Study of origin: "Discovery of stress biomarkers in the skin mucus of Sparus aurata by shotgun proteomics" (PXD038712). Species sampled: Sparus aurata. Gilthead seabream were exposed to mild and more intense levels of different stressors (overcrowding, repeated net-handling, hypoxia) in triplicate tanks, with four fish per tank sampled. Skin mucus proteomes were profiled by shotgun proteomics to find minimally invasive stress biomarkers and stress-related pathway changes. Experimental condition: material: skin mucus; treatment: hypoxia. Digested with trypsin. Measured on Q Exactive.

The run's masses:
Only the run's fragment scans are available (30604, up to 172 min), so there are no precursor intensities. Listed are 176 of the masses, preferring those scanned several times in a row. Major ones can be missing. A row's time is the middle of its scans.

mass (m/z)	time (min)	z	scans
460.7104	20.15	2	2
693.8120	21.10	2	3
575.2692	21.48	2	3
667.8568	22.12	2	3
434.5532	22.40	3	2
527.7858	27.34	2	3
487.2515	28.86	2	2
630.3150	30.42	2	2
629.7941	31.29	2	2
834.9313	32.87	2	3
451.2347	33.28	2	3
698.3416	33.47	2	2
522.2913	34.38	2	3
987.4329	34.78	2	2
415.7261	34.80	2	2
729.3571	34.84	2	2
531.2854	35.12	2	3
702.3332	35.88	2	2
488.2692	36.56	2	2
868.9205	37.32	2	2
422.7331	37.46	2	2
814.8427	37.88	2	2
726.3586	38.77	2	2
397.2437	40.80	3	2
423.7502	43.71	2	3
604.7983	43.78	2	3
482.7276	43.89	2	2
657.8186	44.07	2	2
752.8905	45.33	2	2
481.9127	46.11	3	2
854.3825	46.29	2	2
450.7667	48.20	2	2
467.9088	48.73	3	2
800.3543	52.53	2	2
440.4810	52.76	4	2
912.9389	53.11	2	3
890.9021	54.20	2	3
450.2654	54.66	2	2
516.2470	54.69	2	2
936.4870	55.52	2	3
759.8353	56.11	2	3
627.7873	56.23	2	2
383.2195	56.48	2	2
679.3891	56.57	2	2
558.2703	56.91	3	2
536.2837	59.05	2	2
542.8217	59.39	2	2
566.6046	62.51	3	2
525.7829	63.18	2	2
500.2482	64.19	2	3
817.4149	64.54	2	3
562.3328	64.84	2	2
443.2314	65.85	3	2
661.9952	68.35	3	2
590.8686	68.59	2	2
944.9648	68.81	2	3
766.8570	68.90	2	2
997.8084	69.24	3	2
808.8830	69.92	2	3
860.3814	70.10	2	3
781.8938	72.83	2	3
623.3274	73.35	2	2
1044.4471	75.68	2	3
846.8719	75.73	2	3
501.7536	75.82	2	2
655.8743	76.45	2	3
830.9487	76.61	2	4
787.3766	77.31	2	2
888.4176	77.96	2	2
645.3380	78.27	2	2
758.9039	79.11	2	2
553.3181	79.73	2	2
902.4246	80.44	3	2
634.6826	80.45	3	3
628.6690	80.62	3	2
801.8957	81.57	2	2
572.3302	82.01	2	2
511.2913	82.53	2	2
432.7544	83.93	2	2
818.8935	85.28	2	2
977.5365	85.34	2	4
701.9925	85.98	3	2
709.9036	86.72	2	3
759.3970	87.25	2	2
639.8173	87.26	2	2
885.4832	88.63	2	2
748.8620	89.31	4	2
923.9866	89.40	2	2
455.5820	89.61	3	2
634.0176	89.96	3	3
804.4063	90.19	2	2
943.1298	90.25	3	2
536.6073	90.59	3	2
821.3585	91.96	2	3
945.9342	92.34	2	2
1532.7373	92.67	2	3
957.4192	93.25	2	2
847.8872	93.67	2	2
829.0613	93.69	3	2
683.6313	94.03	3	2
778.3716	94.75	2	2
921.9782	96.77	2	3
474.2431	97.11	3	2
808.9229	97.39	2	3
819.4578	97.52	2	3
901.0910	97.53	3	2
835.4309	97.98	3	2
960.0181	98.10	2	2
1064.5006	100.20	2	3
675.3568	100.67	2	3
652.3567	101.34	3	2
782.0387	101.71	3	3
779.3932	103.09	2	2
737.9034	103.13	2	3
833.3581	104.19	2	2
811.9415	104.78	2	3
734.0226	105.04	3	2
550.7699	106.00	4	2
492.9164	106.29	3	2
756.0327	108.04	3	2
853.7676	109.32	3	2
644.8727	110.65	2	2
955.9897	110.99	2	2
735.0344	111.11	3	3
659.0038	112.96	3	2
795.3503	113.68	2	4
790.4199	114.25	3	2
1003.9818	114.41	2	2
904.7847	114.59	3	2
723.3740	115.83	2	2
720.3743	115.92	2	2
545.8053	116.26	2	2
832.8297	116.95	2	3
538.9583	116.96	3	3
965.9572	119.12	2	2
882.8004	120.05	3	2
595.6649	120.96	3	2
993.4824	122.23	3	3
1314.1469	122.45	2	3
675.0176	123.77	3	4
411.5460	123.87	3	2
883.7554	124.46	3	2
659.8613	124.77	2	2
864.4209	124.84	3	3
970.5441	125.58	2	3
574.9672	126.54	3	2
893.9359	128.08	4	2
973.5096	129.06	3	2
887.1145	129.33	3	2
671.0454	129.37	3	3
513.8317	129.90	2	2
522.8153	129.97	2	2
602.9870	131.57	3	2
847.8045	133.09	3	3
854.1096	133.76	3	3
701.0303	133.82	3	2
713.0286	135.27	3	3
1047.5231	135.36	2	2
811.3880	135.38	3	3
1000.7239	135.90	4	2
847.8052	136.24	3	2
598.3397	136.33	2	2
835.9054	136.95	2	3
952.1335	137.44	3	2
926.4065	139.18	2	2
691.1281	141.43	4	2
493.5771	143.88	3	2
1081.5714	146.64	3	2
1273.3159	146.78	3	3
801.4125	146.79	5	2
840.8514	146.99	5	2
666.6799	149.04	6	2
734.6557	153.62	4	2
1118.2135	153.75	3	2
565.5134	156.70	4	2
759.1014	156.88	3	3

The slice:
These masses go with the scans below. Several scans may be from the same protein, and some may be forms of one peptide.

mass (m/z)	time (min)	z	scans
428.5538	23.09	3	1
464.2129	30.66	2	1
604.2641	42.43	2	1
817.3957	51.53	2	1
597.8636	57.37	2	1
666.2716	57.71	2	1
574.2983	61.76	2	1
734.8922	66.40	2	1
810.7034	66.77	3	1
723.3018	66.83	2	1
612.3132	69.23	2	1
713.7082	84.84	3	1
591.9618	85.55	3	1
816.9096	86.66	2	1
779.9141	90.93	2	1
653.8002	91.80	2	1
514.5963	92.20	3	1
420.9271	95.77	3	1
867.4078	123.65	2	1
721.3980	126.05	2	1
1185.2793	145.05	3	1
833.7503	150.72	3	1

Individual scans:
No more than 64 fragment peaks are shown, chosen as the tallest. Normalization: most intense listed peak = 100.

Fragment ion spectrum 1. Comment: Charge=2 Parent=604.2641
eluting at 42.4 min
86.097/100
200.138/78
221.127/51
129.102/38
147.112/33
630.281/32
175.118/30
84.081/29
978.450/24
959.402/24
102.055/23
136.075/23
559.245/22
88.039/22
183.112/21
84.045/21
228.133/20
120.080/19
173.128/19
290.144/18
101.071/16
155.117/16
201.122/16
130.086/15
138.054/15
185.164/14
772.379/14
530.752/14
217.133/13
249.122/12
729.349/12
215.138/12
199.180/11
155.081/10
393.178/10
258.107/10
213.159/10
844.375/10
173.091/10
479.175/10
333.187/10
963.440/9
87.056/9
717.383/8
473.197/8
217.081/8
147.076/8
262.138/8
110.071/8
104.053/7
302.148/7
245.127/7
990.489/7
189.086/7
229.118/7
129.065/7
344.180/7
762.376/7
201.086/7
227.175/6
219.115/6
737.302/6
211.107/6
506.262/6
Assignment: TFDDVAGPDDR
Probability: 99%
Fragment assignments: 175.118 (y1), 290.144 (y2), 559.245 (y5), 630.281 (y6), 729.349 (y7), 844.375 (y8), 959.402 (y9), 249.122 (b2), 479.175 (b4), 221.127 (a2), 88.039 (immonium D), 120.080 (immonium F)
Likely interfering peptide: NLSEQQIMDK, 2+, precursor 603.29. Ions: 147.112 (y1), 228.133 (b2), 262.138 (y2), 393.178 (y3), 506.262 (y4), 762.376 (y6), 978.450 (y8)

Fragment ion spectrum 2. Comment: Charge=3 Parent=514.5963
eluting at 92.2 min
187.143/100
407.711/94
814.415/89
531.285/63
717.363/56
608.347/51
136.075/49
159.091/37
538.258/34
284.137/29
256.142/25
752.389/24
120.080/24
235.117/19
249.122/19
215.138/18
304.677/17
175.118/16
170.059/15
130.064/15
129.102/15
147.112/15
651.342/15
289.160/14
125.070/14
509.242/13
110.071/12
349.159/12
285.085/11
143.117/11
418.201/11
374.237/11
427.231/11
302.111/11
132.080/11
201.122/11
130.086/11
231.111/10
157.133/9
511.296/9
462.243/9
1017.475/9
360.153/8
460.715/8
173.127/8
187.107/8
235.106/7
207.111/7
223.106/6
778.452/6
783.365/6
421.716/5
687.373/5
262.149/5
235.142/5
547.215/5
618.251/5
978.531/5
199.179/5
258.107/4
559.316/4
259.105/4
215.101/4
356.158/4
Assignment: WDVYAEGIPHNIK
Probability: 99%
Fragment assignments: 147.112 (y1), 374.237 (y3), 511.296 (y4), 608.347 (y5), 304.677 (y5^2+), 778.452 (y7), 978.531 (y9), 302.111 (b2), 129.102 (y1-H2O), 130.086 (y1-NH3), 110.071 (immonium H), 136.075 (immonium Y), 159.091 (immonium W)
Likely interfering peptide: TIPWLENR, 2+, precursor 514.78. Ions: 175.118 (y1), 215.138 (b2), 289.160 (y2), 418.201 (y3), 531.285 (y4), 717.363 (y5), 814.415 (y6)

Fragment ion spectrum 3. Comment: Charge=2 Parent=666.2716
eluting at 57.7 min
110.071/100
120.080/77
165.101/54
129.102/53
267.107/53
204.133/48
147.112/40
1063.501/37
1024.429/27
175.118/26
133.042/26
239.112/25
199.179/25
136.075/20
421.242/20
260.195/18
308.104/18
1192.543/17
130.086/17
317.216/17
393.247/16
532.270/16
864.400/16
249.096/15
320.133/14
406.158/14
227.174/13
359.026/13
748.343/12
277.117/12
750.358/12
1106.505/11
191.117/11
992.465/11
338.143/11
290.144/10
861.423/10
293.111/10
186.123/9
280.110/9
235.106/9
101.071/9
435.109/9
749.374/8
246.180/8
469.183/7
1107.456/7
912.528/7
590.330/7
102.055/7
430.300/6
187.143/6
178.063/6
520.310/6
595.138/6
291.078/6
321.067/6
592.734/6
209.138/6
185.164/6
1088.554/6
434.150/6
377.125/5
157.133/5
Assignment: FC[Carbamidomethyl]C[Carbamidomethyl]NC[Carbamidomethyl]C[Carbamidomethyl]LLGK
Probability: 99%
Fragment assignments: 147.112 (y1), 204.133 (y2), 317.216 (y3), 430.300 (y4), 590.330 (y5), 750.358 (y6), 864.400 (y7), 1024.429 (y8), 592.734 (y9^2+), 308.104 (b2), 129.102 (y1-H2O), 130.086 (y1-NH3), 186.123 (y2-H2O), 280.110 (a2), 434.150 (int(C[Carbamidomethyl]C[Carbamidomethyl]L)), 435.109 (int(C[Carbamidomethyl]C[Carbamidomethyl]N)), 595.138 (int(C[Carbamidomethyl]C[Carbamidomethyl]NC[Carbamidomethyl])), 120.080 (immonium F), 133.042 (immonium C(cam))
Likely interfering peptide: HEAMITDLEDR, 2+, precursor 665.31. Ions: 175.118 (y1), 267.107 (b2), 290.144 (y2), 338.143 (b3), 469.183 (b4), 532.270 (y4), 748.343 (y6), 861.423 (y7), 992.465 (y8), 1063.501 (y9), 1192.543 (y10)

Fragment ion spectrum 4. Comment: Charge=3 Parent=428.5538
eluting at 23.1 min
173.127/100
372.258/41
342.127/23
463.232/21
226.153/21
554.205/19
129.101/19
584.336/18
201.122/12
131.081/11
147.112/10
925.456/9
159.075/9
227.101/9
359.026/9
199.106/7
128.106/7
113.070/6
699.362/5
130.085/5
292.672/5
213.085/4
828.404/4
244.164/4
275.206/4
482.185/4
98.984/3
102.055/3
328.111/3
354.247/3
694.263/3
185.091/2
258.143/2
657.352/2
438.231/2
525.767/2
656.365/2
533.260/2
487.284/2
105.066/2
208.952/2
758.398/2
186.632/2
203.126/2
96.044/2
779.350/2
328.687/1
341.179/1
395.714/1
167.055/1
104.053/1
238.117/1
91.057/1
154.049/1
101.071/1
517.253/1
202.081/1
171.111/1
Assignment: SIGTPEDPDPKK
Probability: 99%
Fragment assignments: 147.112 (y1), 275.206 (y2), 372.258 (y3), 186.632 (y3^2+), 487.284 (y4), 584.336 (y5), 292.672 (y5^2+), 699.362 (y6), 828.404 (y7), 925.456 (y8), 463.232 (y8^2+), 201.122 (b2), 258.143 (b3), 129.101 (y1-H2O), 130.085 (y1-NH3), 354.247 (y3-H2O), 533.260 (y10-H2O^2+), 341.179 (b4-H2O), 438.231 (b5-H2O), 779.350 (b8-H2O), 173.127 (a2), 131.081 (int(GT-CO)), 159.075 (int(GT)), 171.111 (int(IG)), 185.091 (int(DP-CO)), 199.106 (int(TP)), 213.085 (int(DP)), 226.153 (int(PK)), 227.101 (int(PE)), 328.111 (int(DPD)), 342.127 (int(PED)), 554.205 (int(PEDPD)), 102.055 (immonium E)

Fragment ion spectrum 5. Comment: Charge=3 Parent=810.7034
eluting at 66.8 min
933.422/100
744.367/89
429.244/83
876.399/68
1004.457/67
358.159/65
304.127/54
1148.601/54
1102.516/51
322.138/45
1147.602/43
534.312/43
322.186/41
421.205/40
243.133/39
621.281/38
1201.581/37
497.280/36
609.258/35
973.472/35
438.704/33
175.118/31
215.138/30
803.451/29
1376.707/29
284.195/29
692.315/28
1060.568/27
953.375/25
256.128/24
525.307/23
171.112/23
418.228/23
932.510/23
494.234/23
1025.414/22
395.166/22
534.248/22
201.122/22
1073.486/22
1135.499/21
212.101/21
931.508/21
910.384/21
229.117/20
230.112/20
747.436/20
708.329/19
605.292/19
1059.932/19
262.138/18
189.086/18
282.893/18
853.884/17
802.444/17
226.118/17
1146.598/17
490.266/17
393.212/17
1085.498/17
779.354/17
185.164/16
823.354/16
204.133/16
Assignment: TSFTSVTPASSTQMAGPSASGSGADK
Probability: 90%
Fragment assignments: 262.138 (y2), 534.248 (y6), 621.281 (y7), 692.315 (y8), 779.354 (y9), 876.399 (y10), 438.704 (y10^2+), 933.422 (y11), 1004.457 (y12), 1135.499 (y13), 853.884 (y19^2+), 189.086 (b2), 230.112 (y5-H2O^2+), 605.292 (b6-H2O), 226.118 (int(AGP)), 256.128 (int(PAS))

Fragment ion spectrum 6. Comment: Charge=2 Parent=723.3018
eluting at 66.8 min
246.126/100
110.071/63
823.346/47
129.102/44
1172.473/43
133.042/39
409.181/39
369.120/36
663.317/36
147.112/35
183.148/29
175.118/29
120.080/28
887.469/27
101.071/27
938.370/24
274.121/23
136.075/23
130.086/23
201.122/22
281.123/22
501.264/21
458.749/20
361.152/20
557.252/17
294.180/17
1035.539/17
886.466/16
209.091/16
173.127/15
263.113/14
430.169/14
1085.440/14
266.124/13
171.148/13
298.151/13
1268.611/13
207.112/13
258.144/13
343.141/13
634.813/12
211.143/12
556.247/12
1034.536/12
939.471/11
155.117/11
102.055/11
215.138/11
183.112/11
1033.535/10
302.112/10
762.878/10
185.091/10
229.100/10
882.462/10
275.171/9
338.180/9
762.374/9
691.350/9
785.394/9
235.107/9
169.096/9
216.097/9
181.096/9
Assignment: C[Carbamidomethyl]LSFDC[Carbamidomethyl]PNNYR
Probability: 99%
Fragment assignments: 175.118 (y1), 338.180 (y2), 663.317 (y5), 823.346 (y6), 938.370 (y7), 1085.440 (y8), 1172.473 (y9), 274.121 (b2), 361.152 (b3), 343.141 (b3-H2O), 133.042 (a1), 246.126 (a2), 120.080 (immonium F), 136.075 (immonium Y)

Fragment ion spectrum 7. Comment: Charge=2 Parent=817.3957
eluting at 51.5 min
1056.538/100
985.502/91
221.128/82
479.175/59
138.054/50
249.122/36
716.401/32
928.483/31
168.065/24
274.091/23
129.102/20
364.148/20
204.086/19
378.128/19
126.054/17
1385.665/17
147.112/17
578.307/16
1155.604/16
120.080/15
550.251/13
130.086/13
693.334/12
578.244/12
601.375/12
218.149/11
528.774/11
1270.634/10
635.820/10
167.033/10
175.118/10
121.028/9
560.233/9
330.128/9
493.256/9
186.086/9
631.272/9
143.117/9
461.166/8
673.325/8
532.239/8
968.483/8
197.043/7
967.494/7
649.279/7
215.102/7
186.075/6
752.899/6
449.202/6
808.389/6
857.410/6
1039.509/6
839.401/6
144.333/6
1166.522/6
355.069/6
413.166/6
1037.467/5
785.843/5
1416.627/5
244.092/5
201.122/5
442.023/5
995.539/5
Compared with scan 1, the neutral mass is about 426.26 Da heavier. Recurring here: scan 1's b2 and b4. Moved by the same mass: scan 1's y1 to 601.375 (y5 here), y2 to 716.401 (y6 here), y5 to 985.502 (y9 here), y6 to 1056.538 (y10 here), y7 to 1155.604 (y11 here).
Assignment: TFDDVAGPDDRLNAK
Probability: 99%
Fragment assignments: 147.112 (y1), 218.149 (y2), 601.375 (y5), 716.401 (y6), 928.483 (y8), 985.502 (y9), 493.256 (y9^2+), 1056.538 (y10), 528.774 (y10^2+), 1155.604 (y11), 578.307 (y11^2+), 1270.634 (y12), 635.820 (y12^2+), 1385.665 (y13), 693.334 (y13^2+), 249.122 (b2), 364.148 (b3), 479.175 (b4), 578.244 (b5), 649.279 (b6), 1416.627 (b13), 129.102 (y1-H2O), 130.086 (y1-NH3), 201.122 (y2-NH3), 967.494 (y9-H2O), 968.483 (y9-NH3), 1039.509 (y10-NH3), 461.166 (b4-H2O), 560.233 (b5-H2O), 631.272 (b6-H2O), 221.128 (a2), 550.251 (a5), 808.389 (prec-H2O^2+), 186.086 (int(NA)), 215.102 (int(DV)), 330.128 (int(DDV)), 378.128 (int(FDD)), 120.080 (immonium F)

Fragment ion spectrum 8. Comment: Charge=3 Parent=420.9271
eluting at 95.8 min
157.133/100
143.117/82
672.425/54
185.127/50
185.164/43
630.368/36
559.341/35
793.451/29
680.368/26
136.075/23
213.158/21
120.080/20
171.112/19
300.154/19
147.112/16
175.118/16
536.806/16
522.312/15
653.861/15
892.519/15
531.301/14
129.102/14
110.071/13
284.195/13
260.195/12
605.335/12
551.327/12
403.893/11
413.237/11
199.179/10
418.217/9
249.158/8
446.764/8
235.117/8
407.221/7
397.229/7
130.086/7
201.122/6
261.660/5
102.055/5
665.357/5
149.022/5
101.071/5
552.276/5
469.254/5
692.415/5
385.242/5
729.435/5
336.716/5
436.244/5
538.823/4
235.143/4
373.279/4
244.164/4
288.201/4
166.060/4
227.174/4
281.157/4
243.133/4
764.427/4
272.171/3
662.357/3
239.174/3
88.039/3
Assignment: AIALVIETFRK
Probability: 99%
Fragment assignments: 147.112 (y1), 551.327 (y4), 680.368 (y5), 793.451 (y6), 397.229 (y6^2+), 892.519 (y7), 446.764 (y7^2+), 538.823 (y9^2+), 185.127 (b2), 129.102 (y1-H2O), 130.086 (y1-NH3), 662.357 (y5-H2O), 157.133 (a2), 284.195 (int(ALV)), 102.055 (immonium E), 120.080 (immonium F)

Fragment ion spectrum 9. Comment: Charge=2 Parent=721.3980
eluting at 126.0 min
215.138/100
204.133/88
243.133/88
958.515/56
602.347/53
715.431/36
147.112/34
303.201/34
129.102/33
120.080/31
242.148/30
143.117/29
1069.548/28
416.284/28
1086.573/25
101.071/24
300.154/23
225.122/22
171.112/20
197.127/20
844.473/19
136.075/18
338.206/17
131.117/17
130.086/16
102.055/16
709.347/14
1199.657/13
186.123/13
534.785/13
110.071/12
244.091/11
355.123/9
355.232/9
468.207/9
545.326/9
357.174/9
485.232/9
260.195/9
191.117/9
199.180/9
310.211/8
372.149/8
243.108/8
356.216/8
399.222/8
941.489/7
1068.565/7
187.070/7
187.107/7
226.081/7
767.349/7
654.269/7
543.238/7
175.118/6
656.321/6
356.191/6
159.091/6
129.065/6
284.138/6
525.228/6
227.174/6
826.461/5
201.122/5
Assignment: ELLQNELGELVGK
Probability: 99%
Fragment assignments: 147.112 (y1), 204.133 (y2), 303.201 (y3), 416.284 (y4), 545.326 (y5), 602.347 (y6), 715.431 (y7), 844.473 (y8), 958.515 (y9), 1086.573 (y10), 1199.657 (y11), 243.133 (b2), 356.216 (b3), 129.102 (y1-H2O), 130.086 (y1-NH3), 186.123 (y2-H2O), 187.107 (y2-NH3), 826.461 (y8-H2O), 941.489 (y9-NH3), 1068.565 (y10-H2O), 1069.548 (y10-NH3), 534.785 (y10-H2O^2+), 225.122 (b2-H2O), 338.206 (b3-H2O), 709.347 (b6-H2O), 102.055 (a1), 215.138 (a2), 143.117 (int(LG-CO)), 171.112 (int(LG)), 187.070 (int(GE)), 199.180 (int(LL-CO)), 226.081 (int(NE-H2O)), 227.174 (int(LL)), 242.148 (int(LQ)), 243.108 (int(QN)), 244.091 (int(NE)), 300.154 (int(ELG)), 355.232 (int(LLQ)), 356.191 (int(LQN)), 357.174 (int(NEL)), 372.149 (int(QNE)), 399.222 (int(GELV)), 485.232 (int(LQNE)), 101.071 (immonium Q)

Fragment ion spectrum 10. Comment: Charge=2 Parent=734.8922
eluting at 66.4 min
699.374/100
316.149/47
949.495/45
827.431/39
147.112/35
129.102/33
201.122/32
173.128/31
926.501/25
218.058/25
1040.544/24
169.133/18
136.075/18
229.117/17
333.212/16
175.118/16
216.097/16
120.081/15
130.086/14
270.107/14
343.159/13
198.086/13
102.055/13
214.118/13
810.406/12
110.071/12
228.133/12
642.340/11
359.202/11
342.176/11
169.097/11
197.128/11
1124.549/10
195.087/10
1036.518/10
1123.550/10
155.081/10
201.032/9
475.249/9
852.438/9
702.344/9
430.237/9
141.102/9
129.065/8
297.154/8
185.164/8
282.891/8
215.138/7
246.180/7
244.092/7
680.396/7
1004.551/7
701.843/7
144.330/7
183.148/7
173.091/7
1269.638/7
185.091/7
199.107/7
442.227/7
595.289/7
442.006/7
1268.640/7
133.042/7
Assignment: SLDLNVQPATAPSR
Probability: 99%
Fragment assignments: 175.118 (y1), 359.202 (y3), 430.237 (y4), 699.374 (y7), 827.431 (y8), 926.501 (y9), 1040.544 (y10), 201.122 (b2), 316.149 (b3), 642.340 (b6), 342.176 (y3-NH3), 810.406 (y8-NH3), 173.128 (a2), 297.154 (int(QPA)), 343.159 (int(DLN)), 442.227 (int(DLNV))
Likely interfering peptide: GC[Carbamidomethyl]QSSPGDFSISVK, 2+, precursor 734.84. Ions: 147.112 (y1), 218.058 (b2), 246.180 (y2), 333.212 (y3), 680.396 (y6), 852.438 (y8), 949.495 (y9), 1036.518 (y10), 1123.550 (y11)

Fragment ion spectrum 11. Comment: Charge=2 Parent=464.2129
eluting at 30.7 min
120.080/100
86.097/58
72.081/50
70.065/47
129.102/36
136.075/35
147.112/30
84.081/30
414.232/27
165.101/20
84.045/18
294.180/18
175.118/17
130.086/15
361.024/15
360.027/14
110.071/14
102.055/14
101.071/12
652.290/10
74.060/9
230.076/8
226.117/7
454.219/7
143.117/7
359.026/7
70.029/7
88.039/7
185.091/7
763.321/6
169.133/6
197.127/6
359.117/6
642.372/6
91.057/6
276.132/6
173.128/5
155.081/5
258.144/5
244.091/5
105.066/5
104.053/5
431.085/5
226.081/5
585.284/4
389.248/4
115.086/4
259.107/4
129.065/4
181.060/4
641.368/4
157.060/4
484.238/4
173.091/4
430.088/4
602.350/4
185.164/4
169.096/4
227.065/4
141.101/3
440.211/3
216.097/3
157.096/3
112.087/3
Assignment: FQDQDFK
Probability: 90%
Fragment assignments: 147.112 (y1), 294.180 (y2), 652.290 (y5), 276.132 (b2), 129.102 (y1-H2O), 130.086 (y1-NH3), 763.321 (y6-NH3), 259.107 (b2-NH3), 359.117 (int(DQD)), 84.045 (immonium Q-NH3), 84.081 (immonium K-NH3), 88.039 (immonium D), 101.071 (immonium Q), 120.080 (immonium F)

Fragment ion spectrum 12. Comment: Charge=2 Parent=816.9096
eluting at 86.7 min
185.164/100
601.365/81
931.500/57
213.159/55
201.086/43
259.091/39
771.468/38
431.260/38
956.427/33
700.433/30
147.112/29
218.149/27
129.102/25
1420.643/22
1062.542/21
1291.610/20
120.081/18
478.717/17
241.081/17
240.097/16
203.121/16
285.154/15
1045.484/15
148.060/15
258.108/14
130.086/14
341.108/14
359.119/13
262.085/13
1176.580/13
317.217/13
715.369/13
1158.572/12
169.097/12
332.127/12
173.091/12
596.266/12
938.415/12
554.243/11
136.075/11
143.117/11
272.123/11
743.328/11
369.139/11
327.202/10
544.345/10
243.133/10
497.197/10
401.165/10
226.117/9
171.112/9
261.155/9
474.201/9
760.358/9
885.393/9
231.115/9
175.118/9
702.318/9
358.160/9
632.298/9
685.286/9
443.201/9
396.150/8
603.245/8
Assignment: VLEDNMC[Carbamidomethyl]AVGINVAK
Probability: 99%
Fragment assignments: 147.112 (y1), 218.149 (y2), 317.217 (y3), 431.260 (y4), 544.345 (y5), 601.365 (y6), 700.433 (y7), 771.468 (y8), 931.500 (y9), 1062.542 (y10), 1176.580 (y11), 1291.610 (y12), 1420.643 (y13), 213.159 (b2), 129.102 (y1-H2O), 130.086 (y1-NH3), 554.243 (b5-NH3), 685.286 (b6-NH3), 185.164 (a2), 143.117 (int(AV-CO)), 171.112 (int(AV)), 243.133 (int(LE)), 285.154 (int(GIN)), 327.202 (int(INV)), 341.108 (int(EDN-H2O)), 358.160 (int(LED)), 359.119 (int(EDN))

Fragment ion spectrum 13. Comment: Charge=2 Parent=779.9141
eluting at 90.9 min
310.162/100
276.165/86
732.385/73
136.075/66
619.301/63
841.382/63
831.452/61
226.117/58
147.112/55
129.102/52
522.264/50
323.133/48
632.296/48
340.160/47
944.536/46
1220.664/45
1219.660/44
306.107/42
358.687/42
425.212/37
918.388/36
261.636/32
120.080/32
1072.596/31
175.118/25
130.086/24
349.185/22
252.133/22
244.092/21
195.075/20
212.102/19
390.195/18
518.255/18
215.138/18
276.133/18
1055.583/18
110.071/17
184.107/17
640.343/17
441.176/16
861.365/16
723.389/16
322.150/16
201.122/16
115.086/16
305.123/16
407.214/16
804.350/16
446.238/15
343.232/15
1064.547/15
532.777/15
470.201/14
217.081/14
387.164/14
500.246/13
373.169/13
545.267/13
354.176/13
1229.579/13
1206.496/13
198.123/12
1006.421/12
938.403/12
Assignment: NPQFQLVLTQQDK
Probability: 99%
Fragment assignments: 147.112 (y1), 390.195 (y3), 518.255 (y4), 619.301 (y5), 732.385 (y6), 831.452 (y7), 944.536 (y8), 1072.596 (y9), 1219.660 (y10), 212.102 (b2), 340.160 (b3), 129.102 (y1-H2O), 130.086 (y1-NH3), 373.169 (y3-NH3), 500.246 (y4-H2O), 195.075 (b2-NH3), 322.150 (b3-H2O), 323.133 (b3-NH3), 470.201 (b4-NH3), 184.107 (a2), 120.080 (immonium F), 1220.664 (y10 M+1)
Likely interfering peptide: APAGGAPPPPPPGPPPPPMDLGGSSGGGDSGPDTR, 4+, precursor 779.37. Ions: 175.118 (y1), 276.165 (y2), 354.176 (b5), 425.212 (b6), 522.264 (b7), 545.267 (y5), 632.296 (y6), 861.365 (y9), 918.388 (y10), 1064.547 (b13), 1206.496 (y14)

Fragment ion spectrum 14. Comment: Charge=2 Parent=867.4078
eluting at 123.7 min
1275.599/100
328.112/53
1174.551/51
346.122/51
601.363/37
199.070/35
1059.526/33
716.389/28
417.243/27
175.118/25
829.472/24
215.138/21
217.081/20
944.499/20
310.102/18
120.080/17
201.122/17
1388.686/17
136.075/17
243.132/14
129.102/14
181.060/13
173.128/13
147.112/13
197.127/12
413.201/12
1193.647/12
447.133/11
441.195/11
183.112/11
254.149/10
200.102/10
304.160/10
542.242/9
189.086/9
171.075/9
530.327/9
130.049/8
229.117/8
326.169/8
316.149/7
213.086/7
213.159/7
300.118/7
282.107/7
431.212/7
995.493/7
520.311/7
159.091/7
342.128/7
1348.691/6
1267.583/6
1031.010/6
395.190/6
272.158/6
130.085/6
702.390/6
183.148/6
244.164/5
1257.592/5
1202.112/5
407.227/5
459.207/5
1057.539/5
Assignment: ESEITDDDIDAILER
Probability: 99%
Fragment assignments: 175.118 (y1), 304.160 (y2), 417.243 (y3), 530.327 (y4), 601.363 (y5), 716.389 (y6), 829.472 (y7), 944.499 (y8), 1059.526 (y9), 1174.551 (y10), 1275.599 (y11), 1388.686 (y12), 217.081 (b2), 346.122 (b3), 459.207 (b4), 1257.592 (y11-H2O), 199.070 (b2-H2O), 328.112 (b3-H2O), 441.195 (b4-H2O), 542.242 (b5-H2O), 189.086 (a2), 431.212 (a4), 197.127 (int(IT-H2O)), 201.122 (int(DI-CO)), 215.138 (int(IT)), 229.117 (int(DI)), 243.132 (int(EI)), 447.133 (int(TDDD))

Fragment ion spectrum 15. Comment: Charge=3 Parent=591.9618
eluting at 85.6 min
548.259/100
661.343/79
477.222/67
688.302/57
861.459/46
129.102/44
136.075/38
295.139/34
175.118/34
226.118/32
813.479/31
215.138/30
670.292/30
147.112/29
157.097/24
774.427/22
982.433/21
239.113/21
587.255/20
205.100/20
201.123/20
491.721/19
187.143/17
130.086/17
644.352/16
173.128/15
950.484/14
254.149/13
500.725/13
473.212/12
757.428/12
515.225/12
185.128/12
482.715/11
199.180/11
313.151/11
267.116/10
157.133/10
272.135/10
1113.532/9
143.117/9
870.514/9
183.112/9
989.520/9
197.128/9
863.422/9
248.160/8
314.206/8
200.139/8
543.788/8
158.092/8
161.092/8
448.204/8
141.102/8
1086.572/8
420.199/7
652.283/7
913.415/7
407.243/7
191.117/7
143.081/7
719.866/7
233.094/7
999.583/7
Assignment: HTYANTPQSLLAGMNR
Probability: 99%
Fragment assignments: 175.118 (y1), 420.199 (y3), 477.222 (y4), 548.259 (y5), 661.343 (y6), 774.427 (y7), 861.459 (y8), 989.520 (y9), 1086.572 (y10), 543.788 (y10^2+), 239.113 (b2), 473.212 (b4), 587.255 (b5), 688.302 (b6), 913.415 (b8), 500.725 (b9^2+), 1113.532 (b10), 158.092 (y1-NH3), 272.135 (y2-NH3), 670.292 (b6-H2O), 448.204 (b8-H2O^2+), 982.433 (b9-H2O), 491.721 (b9-H2O^2+), 157.133 (int(LA-CO)), 173.128 (int(SL-CO)), 183.112 (int(SL-H2O)), 185.128 (int(LA)), 201.123 (int(SL)), 226.118 (int(PQ)), 295.139 (int(NTP-H2O)), 313.151 (int(NTP)), 314.206 (int(SLL)), 136.075 (immonium Y)

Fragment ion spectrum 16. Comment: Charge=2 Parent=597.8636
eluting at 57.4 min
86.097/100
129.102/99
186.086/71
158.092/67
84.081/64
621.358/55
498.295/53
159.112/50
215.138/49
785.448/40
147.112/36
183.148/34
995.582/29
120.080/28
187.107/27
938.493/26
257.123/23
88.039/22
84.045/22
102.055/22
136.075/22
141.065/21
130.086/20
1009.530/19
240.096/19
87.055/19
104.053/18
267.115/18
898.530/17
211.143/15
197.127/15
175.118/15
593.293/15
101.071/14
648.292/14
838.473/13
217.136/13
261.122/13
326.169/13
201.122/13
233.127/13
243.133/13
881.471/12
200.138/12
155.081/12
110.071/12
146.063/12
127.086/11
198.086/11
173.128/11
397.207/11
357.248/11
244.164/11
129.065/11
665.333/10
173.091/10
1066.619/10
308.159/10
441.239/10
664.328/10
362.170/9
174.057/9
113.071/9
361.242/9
Assignment: KAPLGSIGNPIK
Probability: 99%
Fragment assignments: 147.112 (y1), 357.248 (y3), 785.448 (y8), 898.530 (y9), 995.582 (y10), 498.295 (y10^2+), 1066.619 (y11), 200.138 (b2), 838.473 (b9), 129.102 (y1-H2O), 130.086 (y1-NH3), 84.081 (immonium K-NH3), 86.097 (immonium L/I), 87.055 (immonium N)
Likely interfering peptide: NAAGPYPYTLK, 2+, precursor 597.81. Ions: 186.086 (b2), 257.123 (b3), 361.242 (y3), 621.358 (y5), 881.471 (y7), 938.493 (y8), 1009.530 (y9)

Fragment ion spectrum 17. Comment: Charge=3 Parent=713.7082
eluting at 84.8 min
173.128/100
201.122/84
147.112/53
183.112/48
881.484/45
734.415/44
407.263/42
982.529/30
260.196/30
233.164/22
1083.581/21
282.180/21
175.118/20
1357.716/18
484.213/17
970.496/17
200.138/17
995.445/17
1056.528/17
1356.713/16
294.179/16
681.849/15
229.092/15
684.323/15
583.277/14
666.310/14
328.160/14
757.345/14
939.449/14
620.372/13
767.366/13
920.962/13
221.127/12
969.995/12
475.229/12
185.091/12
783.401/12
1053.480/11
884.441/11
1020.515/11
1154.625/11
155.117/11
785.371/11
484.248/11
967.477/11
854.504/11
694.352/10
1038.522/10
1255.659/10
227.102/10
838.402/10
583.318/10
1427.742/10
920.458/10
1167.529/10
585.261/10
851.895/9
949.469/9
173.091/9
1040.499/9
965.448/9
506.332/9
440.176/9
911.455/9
Assignment: VTVSTSHATTATTFNNVFIK
Probability: 99%
Fragment assignments: 147.112 (y1), 260.196 (y2), 407.263 (y3), 506.332 (y4), 620.372 (y5), 734.415 (y6), 881.484 (y7), 982.529 (y8), 1083.581 (y9), 1154.625 (y10), 1255.659 (y11), 1356.713 (y12), 1427.742 (y13), 920.458 (y17^2+), 969.995 (y18^2+), 1020.515 (y19^2+), 201.122 (b2), 783.401 (b8), 884.441 (b9), 1056.528 (b11), 911.455 (y17-H2O^2+), 183.112 (b2-H2O), 282.180 (b3-H2O), 694.352 (b7-H2O), 967.477 (b10-H2O), 484.248 (b10-H2O^2+), 1038.522 (b11-H2O), 173.128 (a2), 173.091 (int(AT)), 229.092 (int(NN)), 328.160 (int(NNV)), 475.229 (int(FNNV)), 920.962 (y17^2+ M+1), 970.496 (y18^2+ M+1), 1357.716 (y12 M+1)

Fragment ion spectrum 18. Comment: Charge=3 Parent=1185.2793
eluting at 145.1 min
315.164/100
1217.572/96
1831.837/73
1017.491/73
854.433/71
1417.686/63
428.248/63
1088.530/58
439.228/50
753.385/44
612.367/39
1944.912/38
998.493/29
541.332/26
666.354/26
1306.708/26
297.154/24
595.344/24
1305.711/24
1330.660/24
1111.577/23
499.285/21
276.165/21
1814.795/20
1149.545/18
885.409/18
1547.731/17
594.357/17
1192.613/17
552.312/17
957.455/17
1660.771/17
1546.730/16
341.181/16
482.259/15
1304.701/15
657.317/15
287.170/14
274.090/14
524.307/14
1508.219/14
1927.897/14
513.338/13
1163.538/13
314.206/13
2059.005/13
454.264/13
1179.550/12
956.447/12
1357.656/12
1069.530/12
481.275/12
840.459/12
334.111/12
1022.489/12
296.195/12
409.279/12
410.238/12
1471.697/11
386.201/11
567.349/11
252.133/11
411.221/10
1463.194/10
Assignment: NSLLLAPMPTASTAQILGNNESIEAYTSNIYTR
Probability: 90%
Fragment assignments: 276.165 (y2), 439.228 (y3), 552.312 (y4), 666.354 (y5), 753.385 (y6), 854.433 (y7), 1017.491 (y8), 1088.530 (y9), 1217.572 (y10), 1330.660 (y11), 1417.686 (y12), 1546.730 (y13), 1660.771 (y14), 1831.837 (y16), 1944.912 (y17), 1357.656 (y25^2+), 1471.697 (y27^2+), 315.164 (b3), 428.248 (b4), 541.332 (b5), 612.367 (b6), 840.459 (b8), 657.317 (y11-NH3^2+), 1814.795 (y16-NH3), 1927.897 (y17-NH3), 1463.194 (y27-NH3^2+), 297.154 (b3-H2O), 410.238 (b4-H2O), 411.221 (b4-NH3), 524.307 (b5-NH3), 594.357 (b6-H2O), 595.344 (b6-NH3), 287.170 (a3), 513.338 (a5), 296.195 (int(SLL-H2O)), 314.206 (int(SLL)), 1547.731 (y13 M+1)

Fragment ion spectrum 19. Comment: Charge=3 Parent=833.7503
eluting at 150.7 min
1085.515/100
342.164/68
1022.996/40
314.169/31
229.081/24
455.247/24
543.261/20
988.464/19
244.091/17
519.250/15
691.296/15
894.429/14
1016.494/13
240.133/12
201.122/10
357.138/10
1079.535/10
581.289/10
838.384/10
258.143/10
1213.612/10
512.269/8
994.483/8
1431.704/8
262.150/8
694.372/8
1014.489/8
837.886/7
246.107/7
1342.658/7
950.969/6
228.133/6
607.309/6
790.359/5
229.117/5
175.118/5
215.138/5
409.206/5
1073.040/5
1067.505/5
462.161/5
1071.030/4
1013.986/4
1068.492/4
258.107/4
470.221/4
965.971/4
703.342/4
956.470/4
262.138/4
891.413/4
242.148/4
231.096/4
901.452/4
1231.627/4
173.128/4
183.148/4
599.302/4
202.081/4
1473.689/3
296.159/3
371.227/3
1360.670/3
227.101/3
Assignment: [Acetyl]-ADLLGSILNSMEKPPTVGDQESR
Probability: 99%
Fragment assignments: 175.118 (y1), 262.150 (y2), 519.250 (y4), 691.296 (y6), 790.359 (y7), 891.413 (y8), 988.464 (y9), 1085.515 (y10), 543.261 (y10^2+), 1213.612 (y11), 607.309 (y11^2+), 1342.658 (y12), 1473.689 (y13), 837.886 (y15^2+), 894.429 (y16^2+), 950.969 (y17^2+), 994.483 (y18^2+), 1022.996 (y19^2+), 1079.535 (y20^2+), 229.081 (b2), 342.164 (b3), 455.247 (b4), 512.269 (b5), 599.302 (b6), 1067.505 (y10-H2O), 1068.492 (y10-NH3), 1013.986 (y19-H2O^2+), 1014.489 (y19-NH3^2+), 1071.030 (y20-NH3^2+), 581.289 (b6-H2O), 694.372 (b7-H2O), 314.169 (a3), 173.128 (int(SI-CO)), 201.122 (int(SI)), 202.081 (int(NS)), 228.133 (int(LN)), 229.117 (int(DL)), 240.133 (int(EK-H2O)), 244.091 (int(DQ)), 258.107 (int(QE)), 258.143 (int(EK)), 296.159 (int(PPT)), 371.227 (int(LLGS)), 462.161 (int(NSME)), 470.221 (int(PTVGD)), 838.384 (y15^2+ M+1)

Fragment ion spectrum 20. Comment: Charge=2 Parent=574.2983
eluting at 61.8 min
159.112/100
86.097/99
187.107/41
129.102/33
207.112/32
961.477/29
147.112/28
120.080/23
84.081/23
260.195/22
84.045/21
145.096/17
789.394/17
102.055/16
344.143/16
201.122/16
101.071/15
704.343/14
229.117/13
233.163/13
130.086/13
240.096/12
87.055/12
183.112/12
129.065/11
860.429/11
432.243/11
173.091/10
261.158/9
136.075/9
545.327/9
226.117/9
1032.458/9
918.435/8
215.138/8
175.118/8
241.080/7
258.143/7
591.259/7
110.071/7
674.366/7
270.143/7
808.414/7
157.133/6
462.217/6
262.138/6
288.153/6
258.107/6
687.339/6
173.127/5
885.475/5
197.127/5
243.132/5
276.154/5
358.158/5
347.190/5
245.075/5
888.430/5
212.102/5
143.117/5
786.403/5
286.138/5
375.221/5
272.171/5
Assignment: unassigned
A peptide near this m/z would explain some peaks: LDDVLEDAEK, 2+, precursor 573.78. Ions: 147.112 (y1), 229.117 (b2), 276.154 (y2), 344.143 (b3), 347.190 (y3), 462.217 (y4), 591.259 (y5), 704.343 (y6), 918.435 (y8)

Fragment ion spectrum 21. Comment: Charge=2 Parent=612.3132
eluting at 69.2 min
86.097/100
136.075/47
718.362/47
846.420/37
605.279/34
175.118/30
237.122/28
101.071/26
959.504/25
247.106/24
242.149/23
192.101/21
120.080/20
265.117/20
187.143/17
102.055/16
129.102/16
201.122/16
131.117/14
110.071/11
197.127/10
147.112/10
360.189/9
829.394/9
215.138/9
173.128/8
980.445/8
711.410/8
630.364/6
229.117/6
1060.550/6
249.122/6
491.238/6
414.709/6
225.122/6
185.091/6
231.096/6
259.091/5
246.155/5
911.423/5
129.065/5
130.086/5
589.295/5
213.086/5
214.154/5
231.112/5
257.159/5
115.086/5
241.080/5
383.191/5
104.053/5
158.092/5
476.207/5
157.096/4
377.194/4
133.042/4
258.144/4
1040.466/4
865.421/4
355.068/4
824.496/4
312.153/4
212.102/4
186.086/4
Assignment: YTLQINNMAR
Probability: 99%
Fragment assignments: 175.118 (y1), 246.155 (y2), 377.194 (y3), 491.238 (y4), 605.279 (y5), 718.362 (y6), 846.420 (y7), 959.504 (y8), 1060.550 (y9), 265.117 (b2), 158.092 (y1-NH3), 829.394 (y7-NH3), 247.106 (b2-H2O), 360.189 (b3-H2O), 237.122 (a2), 187.143 (int(TL-CO)), 197.127 (int(TL-H2O)), 214.154 (int(LQ-CO)), 215.138 (int(TL)), 242.149 (int(LQ)), 86.097 (immonium L/I), 101.071 (immonium Q), 104.053 (immonium M), 136.075 (immonium Y)

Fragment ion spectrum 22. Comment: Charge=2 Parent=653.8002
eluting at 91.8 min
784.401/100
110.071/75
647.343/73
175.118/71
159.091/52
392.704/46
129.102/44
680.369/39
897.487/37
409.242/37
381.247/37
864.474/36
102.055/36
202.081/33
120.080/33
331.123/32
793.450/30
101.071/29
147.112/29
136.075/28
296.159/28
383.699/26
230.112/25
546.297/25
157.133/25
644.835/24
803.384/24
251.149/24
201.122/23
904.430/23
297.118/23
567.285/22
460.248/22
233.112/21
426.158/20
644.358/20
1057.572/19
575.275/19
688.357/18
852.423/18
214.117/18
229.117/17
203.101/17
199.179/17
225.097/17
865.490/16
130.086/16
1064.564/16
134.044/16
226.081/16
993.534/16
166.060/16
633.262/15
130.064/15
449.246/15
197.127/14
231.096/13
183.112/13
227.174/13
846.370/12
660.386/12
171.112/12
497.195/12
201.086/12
Assignment: ESWTDIDGIDR
Probability: 99%
Fragment assignments: 175.118 (y1), 460.248 (y4), 575.275 (y5), 688.357 (y6), 803.384 (y7), 904.430 (y8), 102.055 (a1), 159.091 (immonium W)
Likely interfering peptide: QNAEAILTSGFR, 2+, precursor 653.84. Ions: 567.285 (y5), 680.369 (y6), 793.450 (y7), 993.534 (y9), 1064.564 (y10)

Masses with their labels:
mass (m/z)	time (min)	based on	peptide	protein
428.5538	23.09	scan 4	SIGTPEDPDPKK	capn12
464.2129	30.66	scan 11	FQDQDFK	capn12
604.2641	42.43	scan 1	TFDDVAGPDDR	capn12
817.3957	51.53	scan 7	TFDDVAGPDDRLNAK	capn12
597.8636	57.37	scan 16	KAPLGSIGNPIK	capn12
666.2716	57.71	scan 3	FC[Carbamidomethyl]C[Carbamidomethyl]NC[Carbamidomethyl]C[Carbamidomethyl]LLGK	FBLN1
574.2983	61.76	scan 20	not assigned	-
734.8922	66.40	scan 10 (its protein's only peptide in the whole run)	SLDLNVQPATAPSR	kat5 (rests on one peptide)
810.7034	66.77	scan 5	TSFTSVTPASSTQMAGPSASGSGADK	METTL3
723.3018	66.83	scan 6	C[Carbamidomethyl]LSFDC[Carbamidomethyl]PNNYR	FBLN1
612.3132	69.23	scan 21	YTLQINNMAR	Arachidonate 12-lipoxygenase, 12R-type-like (A0A671WZH0)
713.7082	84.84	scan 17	VTVSTSHATTATTFNNVFIK	Arachidonate 12-lipoxygenase, 12R-type-like (A0A671WZH0)
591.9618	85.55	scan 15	HTYANTPQSLLAGMNR	ABCE1
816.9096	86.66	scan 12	VLEDNMC[Carbamidomethyl]AVGINVAK	FBLN1
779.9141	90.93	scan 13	NPQFQLVLTQQDK	capn12
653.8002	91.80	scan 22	ESWTDIDGIDR	Arachidonate 12-lipoxygenase, 12R-type-like (A0A671WZH0)
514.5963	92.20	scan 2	WDVYAEGIPHNIK	Arachidonate 12-lipoxygenase, 12R-type-like (A0A671WZH0)
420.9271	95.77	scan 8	AIALVIETFRK	Protein S100 (A0A671USG8)
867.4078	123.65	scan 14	ESEITDDDIDAILER	SMARCA1
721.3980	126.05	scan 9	ELLQNELGELVGK	Protein S100 (A0A671USG8)
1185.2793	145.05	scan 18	NSLLLAPMPTASTAQILGNNESIEAYTSNIYTR	RRM1
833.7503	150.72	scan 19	[Acetyl]-ADLLGSILNSMEKPPTVGDQESR	SPAG7

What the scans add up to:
- Scans 1, 4, 7, 11, 13 and 16: 6 peptides of Calpain 12 (capn12, A0A671VZW4). These scans cover residues 16-34, 58-69, 394-406 and 576-590 of its 733 residues.
- Scans 2, 17, 21 and 22: 4 peptides of Arachidonate 12-lipoxygenase, 12R-type-like (LOC115592157, A0A671WZH0). These scans cover residues 6-25, 148-160, 202-212 and 402-411 of its 670 residues.
- Scans 3, 6 and 12: 3 peptides of Fibulin-1 (FBLN1, A0A671YX00). These scans cover residues 66-80, 100-109 and 537-547 of its 693 residues.
- Scans 8 and 9: 2 peptides of Protein S100 (LOC115578391, A0A671USG8). These scans cover residues 11-21 and 39-51 of its 97 residues.